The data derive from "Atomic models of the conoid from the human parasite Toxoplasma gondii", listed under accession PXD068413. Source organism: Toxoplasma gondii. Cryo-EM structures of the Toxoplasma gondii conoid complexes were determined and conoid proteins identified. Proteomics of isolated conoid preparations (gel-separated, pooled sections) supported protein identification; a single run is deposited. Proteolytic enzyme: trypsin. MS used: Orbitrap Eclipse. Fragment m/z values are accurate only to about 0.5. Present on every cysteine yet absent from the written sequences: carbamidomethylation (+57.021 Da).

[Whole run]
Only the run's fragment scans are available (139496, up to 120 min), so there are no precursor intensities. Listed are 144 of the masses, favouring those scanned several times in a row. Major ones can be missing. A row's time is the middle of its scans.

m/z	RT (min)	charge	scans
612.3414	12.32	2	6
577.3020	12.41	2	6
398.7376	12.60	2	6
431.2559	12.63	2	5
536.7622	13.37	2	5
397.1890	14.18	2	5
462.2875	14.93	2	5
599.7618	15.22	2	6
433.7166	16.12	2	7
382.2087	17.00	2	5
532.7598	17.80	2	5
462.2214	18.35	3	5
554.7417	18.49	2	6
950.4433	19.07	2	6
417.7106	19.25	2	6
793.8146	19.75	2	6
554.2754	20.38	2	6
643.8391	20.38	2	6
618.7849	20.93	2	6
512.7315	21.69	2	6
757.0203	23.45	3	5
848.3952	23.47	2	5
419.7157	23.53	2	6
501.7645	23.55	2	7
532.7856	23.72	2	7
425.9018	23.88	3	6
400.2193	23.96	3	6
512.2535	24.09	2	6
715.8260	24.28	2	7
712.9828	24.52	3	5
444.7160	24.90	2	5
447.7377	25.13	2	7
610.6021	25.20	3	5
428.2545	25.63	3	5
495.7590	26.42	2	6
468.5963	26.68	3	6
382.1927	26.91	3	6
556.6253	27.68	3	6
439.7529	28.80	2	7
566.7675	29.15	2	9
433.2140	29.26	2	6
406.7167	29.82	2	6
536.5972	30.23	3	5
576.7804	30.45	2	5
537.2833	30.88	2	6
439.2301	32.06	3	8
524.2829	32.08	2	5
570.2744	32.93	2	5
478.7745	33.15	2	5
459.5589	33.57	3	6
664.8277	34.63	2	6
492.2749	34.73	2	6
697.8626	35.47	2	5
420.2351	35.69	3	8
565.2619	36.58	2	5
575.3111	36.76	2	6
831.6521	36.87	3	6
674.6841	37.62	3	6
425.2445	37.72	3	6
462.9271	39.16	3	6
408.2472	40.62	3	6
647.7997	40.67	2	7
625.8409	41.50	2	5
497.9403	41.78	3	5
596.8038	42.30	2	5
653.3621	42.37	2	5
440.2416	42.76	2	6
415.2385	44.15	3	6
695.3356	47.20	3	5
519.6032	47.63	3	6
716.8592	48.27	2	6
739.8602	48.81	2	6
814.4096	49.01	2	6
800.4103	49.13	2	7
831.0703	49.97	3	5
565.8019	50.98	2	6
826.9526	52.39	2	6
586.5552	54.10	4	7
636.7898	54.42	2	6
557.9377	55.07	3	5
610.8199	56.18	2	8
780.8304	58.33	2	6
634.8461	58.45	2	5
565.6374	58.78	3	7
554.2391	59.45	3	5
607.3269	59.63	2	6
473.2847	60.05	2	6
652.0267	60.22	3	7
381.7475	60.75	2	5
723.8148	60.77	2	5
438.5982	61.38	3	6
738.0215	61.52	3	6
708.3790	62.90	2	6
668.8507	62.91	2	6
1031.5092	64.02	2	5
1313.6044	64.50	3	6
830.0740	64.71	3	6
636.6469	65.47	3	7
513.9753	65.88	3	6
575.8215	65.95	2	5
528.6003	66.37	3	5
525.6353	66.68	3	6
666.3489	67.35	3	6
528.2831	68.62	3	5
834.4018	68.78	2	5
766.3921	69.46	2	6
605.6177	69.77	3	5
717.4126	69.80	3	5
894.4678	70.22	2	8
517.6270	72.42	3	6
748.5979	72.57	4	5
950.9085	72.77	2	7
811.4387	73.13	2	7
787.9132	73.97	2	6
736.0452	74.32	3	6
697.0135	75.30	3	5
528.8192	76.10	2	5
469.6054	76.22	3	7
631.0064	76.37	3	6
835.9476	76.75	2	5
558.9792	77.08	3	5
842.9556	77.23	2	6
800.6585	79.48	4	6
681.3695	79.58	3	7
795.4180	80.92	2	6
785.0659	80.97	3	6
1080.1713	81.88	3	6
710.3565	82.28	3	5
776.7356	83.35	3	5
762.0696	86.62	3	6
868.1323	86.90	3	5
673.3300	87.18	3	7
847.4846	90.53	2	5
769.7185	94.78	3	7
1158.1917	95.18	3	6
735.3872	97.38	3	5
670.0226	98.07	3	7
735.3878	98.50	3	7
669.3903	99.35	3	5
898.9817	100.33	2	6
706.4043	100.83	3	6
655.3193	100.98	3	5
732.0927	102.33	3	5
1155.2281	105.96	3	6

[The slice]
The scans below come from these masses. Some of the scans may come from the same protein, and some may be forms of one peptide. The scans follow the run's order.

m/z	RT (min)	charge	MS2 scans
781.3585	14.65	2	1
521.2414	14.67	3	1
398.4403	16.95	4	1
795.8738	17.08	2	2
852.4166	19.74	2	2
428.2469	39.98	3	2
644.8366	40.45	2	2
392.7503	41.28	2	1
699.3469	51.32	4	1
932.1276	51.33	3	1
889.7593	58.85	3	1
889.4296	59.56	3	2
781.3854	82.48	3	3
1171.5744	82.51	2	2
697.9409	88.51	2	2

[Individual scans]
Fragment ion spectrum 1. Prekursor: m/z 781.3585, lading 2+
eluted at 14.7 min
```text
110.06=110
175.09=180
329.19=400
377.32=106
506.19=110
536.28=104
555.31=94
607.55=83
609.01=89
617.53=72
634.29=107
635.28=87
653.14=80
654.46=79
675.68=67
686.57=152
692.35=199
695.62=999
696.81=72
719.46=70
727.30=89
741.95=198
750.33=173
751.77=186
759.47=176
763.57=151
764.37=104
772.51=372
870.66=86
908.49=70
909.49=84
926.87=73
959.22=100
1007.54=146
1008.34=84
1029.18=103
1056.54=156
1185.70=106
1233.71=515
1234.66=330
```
Assigned peaks: 175.09 y1, 329.19 b3, 377.32 y3, 506.19 y4, 555.31 b5, 617.53 y11 2+, 654.46 b6, 686.57 y12-H2O 2+, 692.35 y6, 695.62 y12 2+, 772.51 precursor-H2O 2+, 908.49 y8, 909.49 b9-H2O, 1007.54 y9, 1008.34 y9 isotope, 1056.54 b10, 1185.70 b11, 1233.71 y11, 1234.66 y11 isotope
Proposed peptide: GDRPEVSEGEETTR (0.99)
Source protein: Transmembrane protein (TGME49_239610, A0A125YFL5)

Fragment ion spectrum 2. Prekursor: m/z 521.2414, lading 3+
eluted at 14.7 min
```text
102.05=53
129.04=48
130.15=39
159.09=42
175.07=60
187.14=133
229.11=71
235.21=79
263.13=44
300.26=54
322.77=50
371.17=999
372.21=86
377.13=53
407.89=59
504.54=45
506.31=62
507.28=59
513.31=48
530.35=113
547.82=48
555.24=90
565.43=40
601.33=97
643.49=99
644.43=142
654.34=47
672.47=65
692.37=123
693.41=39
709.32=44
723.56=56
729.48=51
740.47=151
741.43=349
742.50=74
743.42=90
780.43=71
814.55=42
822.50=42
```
The same neutral mass as scan 1, at another charge and at about the same time. The peaks in common include scan 1's b5, b6, y1, y3, y4 and y6.
Assigned peaks: 175.07 y1, 371.17 b7 2+, 377.13 y3, 506.31 y4, 555.24 b5, 654.34 b6, 692.37 y6, 693.41 y6 isotope, 741.43 b7, 742.50 b7 isotope
Proposed peptide: GDRPEVSEGEETTR (0.99)
Source protein: Transmembrane protein (TGME49_239610, A0A125YFL5)

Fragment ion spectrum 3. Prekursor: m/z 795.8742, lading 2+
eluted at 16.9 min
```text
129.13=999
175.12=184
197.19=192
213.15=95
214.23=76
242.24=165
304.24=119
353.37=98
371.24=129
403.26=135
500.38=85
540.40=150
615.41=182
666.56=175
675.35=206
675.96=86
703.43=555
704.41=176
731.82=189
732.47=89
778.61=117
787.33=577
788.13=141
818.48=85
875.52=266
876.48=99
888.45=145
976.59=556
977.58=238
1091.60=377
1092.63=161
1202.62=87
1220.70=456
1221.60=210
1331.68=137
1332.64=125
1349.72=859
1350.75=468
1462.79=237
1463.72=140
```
Assigned peaks: 175.12 y1, 242.24 b2, 304.24 y2, 353.37 b3-H2O, 371.24 b3, 403.26 y3, 500.38 b4, 540.40 y4, 615.41 b5, 666.56 y11-H2O 2+, 675.35 y11 2+, 703.43 y5, 704.41 y5 isotope, 731.82 y12 2+, 787.33 precursor-H2O 2+, 818.48 y6, 875.52 y7, 876.48 y7 isotope, 888.45 b8, 976.59 y8, 977.58 y8 isotope, 1091.60 y9, 1092.63 y9 isotope, 1202.62 y10-H2O, 1220.70 y10, 1221.60 y10 isotope, 1331.68 y11-H2O, 1349.72 y11, 1350.75 y11 isotope, 1462.79 y12, 1463.72 y12 isotope
Proposed peptide: KIEEDTGDYHVER (0.99)
Source protein: Multiprotein bridging factor type 1 family transcriptional co-activator, putative (TGME49_278530, A0A125YYC3)

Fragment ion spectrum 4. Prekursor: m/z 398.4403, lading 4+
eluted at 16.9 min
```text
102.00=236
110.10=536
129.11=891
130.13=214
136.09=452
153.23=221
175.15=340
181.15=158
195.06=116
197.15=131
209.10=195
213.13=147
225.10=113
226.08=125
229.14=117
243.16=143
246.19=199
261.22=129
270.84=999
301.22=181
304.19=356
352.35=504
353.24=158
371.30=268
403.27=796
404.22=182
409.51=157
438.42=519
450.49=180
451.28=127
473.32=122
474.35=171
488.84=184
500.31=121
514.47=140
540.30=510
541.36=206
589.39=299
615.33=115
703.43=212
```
Same neutral mass as scan 3, at another charge and at about the same time. The peaks in common include that scan's b3, b4, b5, y1, y2, y3, y4 and y5.
Assigned peaks: 110.10 imm(H), 136.09 imm(Y), 175.15 y1, 270.84 y4 2+, 304.19 y2, 352.35 y5 2+, 371.30 b3, 403.27 y3, 404.22 y3 isotope, 438.42 y7 2+, 488.84 y8 2+, 500.31 b4, 540.30 y4, 541.36 y4 isotope, 615.33 b5, 703.43 y5
Proposed peptide: KIEEDTGDYHVER (0.99)
Source protein: Multiprotein bridging factor type 1 family transcriptional co-activator, putative (TGME49_278530, A0A125YYC3)

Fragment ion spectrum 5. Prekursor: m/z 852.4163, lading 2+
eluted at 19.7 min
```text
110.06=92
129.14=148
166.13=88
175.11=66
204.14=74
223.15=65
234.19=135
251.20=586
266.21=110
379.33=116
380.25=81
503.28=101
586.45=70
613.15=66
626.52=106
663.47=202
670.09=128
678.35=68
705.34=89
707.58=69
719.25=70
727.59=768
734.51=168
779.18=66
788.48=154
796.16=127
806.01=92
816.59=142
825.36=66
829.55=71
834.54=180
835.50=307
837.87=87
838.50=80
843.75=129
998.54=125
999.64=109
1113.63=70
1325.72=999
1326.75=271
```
Assigned peaks: 110.06 imm(H), 175.11 y1, 223.15 a2, 234.19 b2-NH3, 251.20 b2, 379.33 b3, 503.28 y4, 663.47 y12 2+, 678.35 a6, 705.34 y6, 727.59 y13 2+, 796.16 y14 2+, 843.75 precursor-H2O 2+, 998.54 y9, 1113.63 y10, 1325.72 y12, 1326.75 y12 isotope
Proposed peptide: LHKPDDGHVSDAWAR (0.99)
Source protein: Transmembrane protein (TGME49_218270, A0A125YIV8)

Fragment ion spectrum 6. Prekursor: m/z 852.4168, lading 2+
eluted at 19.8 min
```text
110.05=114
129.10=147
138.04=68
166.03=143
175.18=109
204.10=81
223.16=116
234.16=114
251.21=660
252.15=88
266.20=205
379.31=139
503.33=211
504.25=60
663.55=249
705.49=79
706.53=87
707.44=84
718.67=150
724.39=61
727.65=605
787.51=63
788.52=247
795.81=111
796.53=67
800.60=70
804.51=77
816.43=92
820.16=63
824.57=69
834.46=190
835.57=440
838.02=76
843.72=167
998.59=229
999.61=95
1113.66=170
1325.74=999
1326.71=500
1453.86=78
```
The same precursor as scan 5 and at about the same time. Recurring here: that scan's y4, y6, y9, y10, y12, y12 2+, y13 2+ and y14 2+.
Assigned peaks: 110.05 imm(H), 175.18 y1, 223.16 a2, 234.16 b2-NH3, 251.21 b2, 379.31 b3, 503.33 y4, 504.25 y4 isotope, 663.55 y12 2+, 705.49 y6, 706.53 b6, 718.67 y13-H2O 2+, 727.65 y13 2+, 795.81 y14 2+, 804.51 y7, 843.72 precursor-H2O 2+, 998.59 y9, 999.61 b9, 1113.66 y10, 1325.74 y12, 1326.71 y12 isotope, 1453.86 y13
Proposed peptide: LHKPDDGHVSDAWAR (0.99)
Source protein: Transmembrane protein (TGME49_218270, A0A125YIV8)

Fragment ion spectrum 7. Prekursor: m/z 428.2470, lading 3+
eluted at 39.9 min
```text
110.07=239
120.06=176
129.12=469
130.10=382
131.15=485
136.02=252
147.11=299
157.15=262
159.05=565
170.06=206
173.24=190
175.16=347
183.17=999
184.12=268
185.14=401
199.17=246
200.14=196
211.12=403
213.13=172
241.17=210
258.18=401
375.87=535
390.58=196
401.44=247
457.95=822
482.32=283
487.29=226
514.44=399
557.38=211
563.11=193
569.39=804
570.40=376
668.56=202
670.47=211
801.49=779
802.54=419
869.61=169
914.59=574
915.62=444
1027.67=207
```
Assigned peaks: 129.12 y1-H2O, 131.15 a2, 147.11 y1, 375.87 y10 3+, 401.44 y7 2+, 457.95 y8 2+, 482.32 b5, 487.29 y4, 514.44 y9 2+, 563.11 y10 2+, 569.39 b6, 570.40 b6 isotope, 801.49 y7, 802.54 y7 isotope, 914.59 y8, 1027.67 y9
Proposed peptide: ASPLLSARPGWK (0.99)
Source protein: Transmembrane protein (TGME49_239610, A0A125YFL5)

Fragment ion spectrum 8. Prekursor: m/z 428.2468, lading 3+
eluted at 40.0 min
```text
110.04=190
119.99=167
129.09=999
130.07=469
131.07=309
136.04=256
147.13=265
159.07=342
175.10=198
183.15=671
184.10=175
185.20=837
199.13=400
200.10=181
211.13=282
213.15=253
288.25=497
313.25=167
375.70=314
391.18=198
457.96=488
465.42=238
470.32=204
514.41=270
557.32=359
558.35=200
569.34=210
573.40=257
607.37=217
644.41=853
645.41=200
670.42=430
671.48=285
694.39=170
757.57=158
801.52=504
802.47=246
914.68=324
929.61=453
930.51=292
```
Same precursor as scan 7 and at about the same time. The peaks in common include that scan's b6, y1, y7, y8, y8 2+, y9 2+ and y10 3+.
Assigned peaks: 129.09 y1-H2O, 147.13 y1, 375.70 y10 3+, 457.96 y8 2+, 470.32 y4-NH3, 514.41 y9 2+, 569.34 b6, 801.52 y7, 802.47 y7 isotope, 914.68 y8
Proposed peptide: ASPLLSARPGWK (0.99)
Source protein: Transmembrane protein (TGME49_239610, A0A125YFL5)

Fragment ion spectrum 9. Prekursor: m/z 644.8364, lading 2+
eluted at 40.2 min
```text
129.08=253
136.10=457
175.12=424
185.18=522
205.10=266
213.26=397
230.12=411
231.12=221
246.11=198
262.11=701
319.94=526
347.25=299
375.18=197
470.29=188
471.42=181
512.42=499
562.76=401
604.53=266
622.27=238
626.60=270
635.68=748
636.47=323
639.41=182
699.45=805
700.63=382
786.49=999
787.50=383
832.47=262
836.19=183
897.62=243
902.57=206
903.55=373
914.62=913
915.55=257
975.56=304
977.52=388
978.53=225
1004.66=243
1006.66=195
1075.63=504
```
Assigned peaks: 175.12 y1, 205.10 b2, 246.11 y2, 262.11 b3, 347.25 a4, 375.18 b4, 635.68 precursor-H2O 2+, 699.45 y6, 700.63 y6 isotope, 786.49 y7, 787.50 y7 isotope, 914.62 y8, 915.55 y8 isotope
Proposed peptide: FGGLQSPQEVAR (0.99)
Source protein: Transmembrane protein (TGME49_224620, A0A125YRS4)

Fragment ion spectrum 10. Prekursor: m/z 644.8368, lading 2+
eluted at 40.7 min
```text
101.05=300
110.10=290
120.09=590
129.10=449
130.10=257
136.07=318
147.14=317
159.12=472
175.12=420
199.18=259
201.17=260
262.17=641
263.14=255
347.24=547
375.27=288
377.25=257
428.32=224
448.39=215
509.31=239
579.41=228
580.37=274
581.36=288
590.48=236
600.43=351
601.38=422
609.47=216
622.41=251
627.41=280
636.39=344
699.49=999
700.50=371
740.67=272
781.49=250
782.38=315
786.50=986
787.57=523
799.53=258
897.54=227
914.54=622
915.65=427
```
Same precursor as scan 9 and at about the same time. Recurring here: scan 9's b3, b4, y1, y6, y7 and y8.
Assigned peaks: 175.12 y1, 262.17 b3, 347.24 a4, 375.27 b4, 590.48 b6, 699.49 y6, 700.50 y6 isotope, 786.50 y7, 787.57 y7 isotope, 897.54 y8-NH3, 914.54 y8, 915.65 y8 isotope
Proposed peptide: FGGLQSPQEVAR (0.90)
Source protein: Transmembrane protein (TGME49_224620, A0A125YRS4)

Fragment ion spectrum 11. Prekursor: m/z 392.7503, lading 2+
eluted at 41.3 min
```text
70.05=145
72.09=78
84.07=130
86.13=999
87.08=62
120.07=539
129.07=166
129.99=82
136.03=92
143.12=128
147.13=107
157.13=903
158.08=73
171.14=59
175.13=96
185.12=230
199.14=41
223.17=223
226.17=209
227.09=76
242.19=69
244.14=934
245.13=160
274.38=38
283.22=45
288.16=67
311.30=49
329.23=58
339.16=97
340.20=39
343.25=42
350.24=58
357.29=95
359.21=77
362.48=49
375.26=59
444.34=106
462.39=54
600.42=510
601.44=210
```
Assigned peaks: 70.05 imm(P), 72.09 imm(V), 86.13 imm(L/I), 129.07 y1-H2O, 147.13 y1, 157.13 a2, 185.12 b2, 226.17 y2-H2O, 242.19 b3, 244.14 y2, 357.29 y3, 444.34 y4, 600.42 y6, 601.44 y6 isotope
Proposed peptide: ALGVSLPK (0.99)
Source protein: Multiprotein bridging factor type 1 family transcriptional co-activator, putative (TGME49_278530, A0A125YYC3)

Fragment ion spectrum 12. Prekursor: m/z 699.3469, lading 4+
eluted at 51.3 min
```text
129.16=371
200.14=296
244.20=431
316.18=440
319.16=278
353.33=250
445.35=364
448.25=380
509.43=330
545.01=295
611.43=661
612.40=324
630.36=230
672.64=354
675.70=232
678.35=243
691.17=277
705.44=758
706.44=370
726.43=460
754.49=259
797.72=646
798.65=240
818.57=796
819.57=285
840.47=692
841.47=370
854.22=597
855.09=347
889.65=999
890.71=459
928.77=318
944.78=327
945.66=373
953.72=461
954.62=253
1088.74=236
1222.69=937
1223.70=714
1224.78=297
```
Assigned peaks: 319.16 y3, 353.33 b6 2+, 445.35 b8 2+, 448.25 y4, 509.43 b9 2+, 545.01 b10 2+, 611.43 y5, 612.40 y5 isotope, 675.70 y12 2+, 705.44 b6, 706.44 b6 isotope, 726.43 y6, 797.72 y14 2+, 818.57 b7, 819.57 b7 isotope, 840.47 y7, 841.47 y7 isotope, 854.22 y15 2+, 889.65 y16 2+ or b8, 928.77 b17 2+, 953.72 y17 2+, 1088.74 b10, 1222.69 y11, 1223.70 y11 isotope
Proposed peptide: KM[+15.9949]TQAELAQAINEKPSVVNDYESGR (0.99)
Source protein: Multiprotein bridging factor type 1 family transcriptional co-activator, putative (TGME49_278530, A0A125YYC3)

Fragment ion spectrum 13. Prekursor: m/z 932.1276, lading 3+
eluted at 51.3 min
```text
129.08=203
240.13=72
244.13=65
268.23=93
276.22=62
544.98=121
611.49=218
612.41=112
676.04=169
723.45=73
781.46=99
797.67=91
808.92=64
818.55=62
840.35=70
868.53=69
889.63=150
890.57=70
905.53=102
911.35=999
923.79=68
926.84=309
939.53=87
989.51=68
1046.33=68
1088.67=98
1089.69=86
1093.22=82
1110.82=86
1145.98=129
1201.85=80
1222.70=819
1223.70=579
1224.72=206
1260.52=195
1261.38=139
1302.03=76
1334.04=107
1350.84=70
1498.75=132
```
The same neutral mass as scan 12, in a different charge state and at about the same time. The peaks in common include that scan's b7, b10, b10 2+, y5, y7, y11, y12 2+ and y14 2+.
Assigned peaks: 276.22 b2, 544.98 b10 2+, 611.49 y5, 612.41 y5 isotope, 676.04 y12 2+, 797.67 y14 2+, 818.55 b7, 840.35 y7, 889.63 b8 or y16 2+, 939.53 y8, 1088.67 b10, 1089.69 b10 isotope, 1145.98 y21 2+, 1201.85 b11, 1222.70 y11, 1223.70 y11 isotope, 1260.52 y23 2+, 1334.04 y24 2+, 1350.84 y12
Proposed peptide: KM[+15.9949]TQAELAQAINEKPSVVNDYESGR (0.99)
Source protein: Multiprotein bridging factor type 1 family transcriptional co-activator, putative (TGME49_278530, A0A125YYC3)

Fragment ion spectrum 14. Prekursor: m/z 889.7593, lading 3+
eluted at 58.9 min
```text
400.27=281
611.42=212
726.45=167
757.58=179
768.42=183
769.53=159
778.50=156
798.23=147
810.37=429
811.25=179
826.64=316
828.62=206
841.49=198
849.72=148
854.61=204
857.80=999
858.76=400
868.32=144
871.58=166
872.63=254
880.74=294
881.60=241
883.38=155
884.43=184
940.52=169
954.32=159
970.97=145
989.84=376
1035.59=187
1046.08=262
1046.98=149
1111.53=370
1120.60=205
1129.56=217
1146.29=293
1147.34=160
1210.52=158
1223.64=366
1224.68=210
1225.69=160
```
Relative to scan 12, this peptide measures about 127.10 Da lighter. Recurring here: scan 12's y5, y6 and y15 2+.
Assigned peaks: 611.42 y5, 726.45 y6, 798.23 y14 2+, 841.49 y7, 854.61 y15 2+, 871.58 b8-H2O, 940.52 y8, 954.32 y17 2+, 989.84 y18 2+, 1046.08 y19 2+, 1146.29 y21 2+, 1210.52 y22 2+, 1223.64 y11, 1224.68 y11 isotope
Proposed peptide: M[+15.9949]TQAELAQAINEKPSVVN[+0.9840]DYESGR (0.95)
Source protein: Multiprotein bridging factor type 1 family transcriptional co-activator, putative (TGME49_278530, A0A125YYC3)

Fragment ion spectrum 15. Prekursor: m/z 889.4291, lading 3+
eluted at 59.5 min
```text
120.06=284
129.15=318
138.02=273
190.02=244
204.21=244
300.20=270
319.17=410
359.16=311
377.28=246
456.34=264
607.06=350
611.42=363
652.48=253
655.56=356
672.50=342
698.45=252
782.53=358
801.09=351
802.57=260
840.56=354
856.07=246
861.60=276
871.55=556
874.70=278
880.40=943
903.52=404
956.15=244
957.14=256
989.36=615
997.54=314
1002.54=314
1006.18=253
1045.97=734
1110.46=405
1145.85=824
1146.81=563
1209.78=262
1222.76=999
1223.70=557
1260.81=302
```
Against scan 14, this peptide measures about 0.99 Da lighter. Recurring here: that scan's y5, y18 2+, y19 2+ and y21 2+.
Assigned peaks: 120.06 a1, 319.17 y3, 377.28 b3, 611.42 y5, 672.50 b6-H2O, 840.56 y7, 861.60 a8, 871.55 b8-H2O, 989.36 y18 2+, 1045.97 y19 2+, 1110.46 y20 2+ or b20 2+, 1145.85 y21 2+, 1222.76 y11, 1223.70 y11 isotope
Proposed peptide: M[+15.9949]TQAELAQAINEKPSVVNDYESGR (0.90)
Source protein: Multiprotein bridging factor type 1 family transcriptional co-activator, putative (TGME49_278530, A0A125YYC3)

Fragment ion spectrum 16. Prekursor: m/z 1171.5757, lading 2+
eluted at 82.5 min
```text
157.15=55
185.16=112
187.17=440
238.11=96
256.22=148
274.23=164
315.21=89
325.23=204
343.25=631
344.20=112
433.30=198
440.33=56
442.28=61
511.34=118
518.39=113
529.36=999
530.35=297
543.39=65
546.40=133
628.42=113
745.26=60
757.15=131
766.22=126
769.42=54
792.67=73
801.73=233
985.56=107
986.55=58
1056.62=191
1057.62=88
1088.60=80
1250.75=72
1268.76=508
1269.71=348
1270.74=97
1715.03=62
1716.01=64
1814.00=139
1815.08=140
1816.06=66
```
Assigned peaks: 187.17 y2, 256.22 y3-H2O, 274.23 y3, 433.30 b4, 511.34 y6-H2O, 518.39 a5, 529.36 y6, 530.35 y6 isotope, 546.40 b5, 628.42 y7, 757.15 b14-H2O 2+, 766.22 b14 2+, 792.67 b15-H2O 2+, 801.73 b15 2+, 1088.60 b10, 1715.03 b16, 1716.01 b16 isotope, 1814.00 b17, 1815.08 b17 isotope
Proposed peptide: FGIDIPKDDSPESEALVPSASPA (0.90)
Source protein: Transmembrane protein (TGME49_218270, A0A125YIV8)

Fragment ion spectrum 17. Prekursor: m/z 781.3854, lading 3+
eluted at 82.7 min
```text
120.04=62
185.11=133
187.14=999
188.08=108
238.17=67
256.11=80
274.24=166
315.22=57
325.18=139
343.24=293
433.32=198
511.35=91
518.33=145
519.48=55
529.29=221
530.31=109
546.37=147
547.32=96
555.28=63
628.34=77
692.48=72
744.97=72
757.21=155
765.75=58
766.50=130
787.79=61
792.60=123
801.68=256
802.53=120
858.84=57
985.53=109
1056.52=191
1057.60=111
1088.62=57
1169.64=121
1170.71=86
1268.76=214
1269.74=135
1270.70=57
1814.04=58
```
Same neutral mass as scan 16, in a different charge state and at about the same time. The peaks in common include that scan's b10, b14 2+, b15 2+, b17, y2, y3, y6 and y7.
Assigned peaks: 187.14 y2, 256.11 y3-H2O, 274.24 y3, 433.32 b4, 511.35 y6-H2O, 518.33 a5, 529.29 y6, 546.37 b5, 628.34 y7, 692.48 b13-H2O 2+, 757.21 b14-H2O 2+, 765.75 b14 2+, 792.60 b15-H2O 2+, 801.68 b15 2+, 1088.62 b10, 1814.04 b17
Proposed peptide: FGIDIPKDDSPESEALVPSASPA (0.90)
Source protein: Transmembrane protein (TGME49_218270, A0A125YIV8)

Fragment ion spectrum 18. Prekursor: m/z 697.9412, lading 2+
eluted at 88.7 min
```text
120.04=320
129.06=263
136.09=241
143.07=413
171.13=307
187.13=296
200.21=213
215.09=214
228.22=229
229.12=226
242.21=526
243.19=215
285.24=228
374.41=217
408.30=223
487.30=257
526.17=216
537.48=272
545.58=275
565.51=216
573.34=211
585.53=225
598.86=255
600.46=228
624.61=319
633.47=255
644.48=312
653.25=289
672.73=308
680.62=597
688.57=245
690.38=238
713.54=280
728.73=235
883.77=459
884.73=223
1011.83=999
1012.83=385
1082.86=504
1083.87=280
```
Assigned peaks: 129.06 y1-H2O, 143.07 a2, 171.13 b2, 242.21 b3, 285.24 a4, 374.41 y4, 487.30 y5, 600.46 y6, 713.54 y7, 883.77 y9, 884.73 y9 isotope, 1011.83 y11, 1012.83 y11 isotope, 1082.86 y12, 1083.87 y12 isotope
Proposed peptide: AVAAAGAGLLLLGGLK (0.99)
Source protein: Transmembrane protein (TGME49_239610, A0A125YFL5)

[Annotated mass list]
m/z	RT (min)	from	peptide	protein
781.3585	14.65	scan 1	GDRPEVSEGEETTR	Transmembrane protein (A0A125YFL5)
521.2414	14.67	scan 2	GDRPEVSEGEETTR	Transmembrane protein (A0A125YFL5)
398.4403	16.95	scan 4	KIEEDTGDYHVER	Multiprotein bridging factor type 1 family transcriptional co-activator, putative (A0A125YYC3)
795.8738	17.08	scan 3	KIEEDTGDYHVER	Multiprotein bridging factor type 1 family transcriptional co-activator, putative (A0A125YYC3)
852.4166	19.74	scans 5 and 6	LHKPDDGHVSDAWAR	Transmembrane protein (A0A125YIV8)
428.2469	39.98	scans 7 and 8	ASPLLSARPGWK	Transmembrane protein (A0A125YFL5)
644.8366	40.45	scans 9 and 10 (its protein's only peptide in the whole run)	FGGLQSPQEVAR	Transmembrane protein (A0A125YRS4) (rests on one peptide)
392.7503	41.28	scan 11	ALGVSLPK	Multiprotein bridging factor type 1 family transcriptional co-activator, putative (A0A125YYC3)
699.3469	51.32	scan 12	KM[+15.9949]TQAELAQAINEKPSVVNDYESGR	Multiprotein bridging factor type 1 family transcriptional co-activator, putative (A0A125YYC3)
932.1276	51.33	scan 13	KM[+15.9949]TQAELAQAINEKPSVVNDYESGR	Multiprotein bridging factor type 1 family transcriptional co-activator, putative (A0A125YYC3)
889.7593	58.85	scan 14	M[+15.9949]TQAELAQAINEKPSVVN[+0.9840]DYESGR	Multiprotein bridging factor type 1 family transcriptional co-activator, putative (A0A125YYC3)
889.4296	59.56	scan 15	M[+15.9949]TQAELAQAINEKPSVVNDYESGR	Multiprotein bridging factor type 1 family transcriptional co-activator, putative (A0A125YYC3)
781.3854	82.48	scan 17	FGIDIPKDDSPESEALVPSASPA	Transmembrane protein (A0A125YIV8)
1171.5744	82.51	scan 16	FGIDIPKDDSPESEALVPSASPA	Transmembrane protein (A0A125YIV8)
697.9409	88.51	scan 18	AVAAAGAGLLLLGGLK	Transmembrane protein (A0A125YFL5)

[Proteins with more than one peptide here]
- Scans 1, 2, 7, 8 and 18: 3 peptides of Transmembrane protein (TGME49_239610, A0A125YFL5). These scans cover residues 490-503, 511-522 and 580-595 of its 612 residues.
- Scans 3, 4, 11, 12, 13, 14 and 15: 4 peptides of Multiprotein bridging factor type 1 family transcriptional co-activator, putative (TGME49_278530, A0A125YYC3). These scans cover residues 61-73, 90-114 and 128-135 of its 144 residues.
- Scans 5, 6, 16 and 17: 2 peptides of Transmembrane protein (TGME49_218270, A0A125YIV8). These scans cover residues 180-194 and 341-363 of its 363 residues.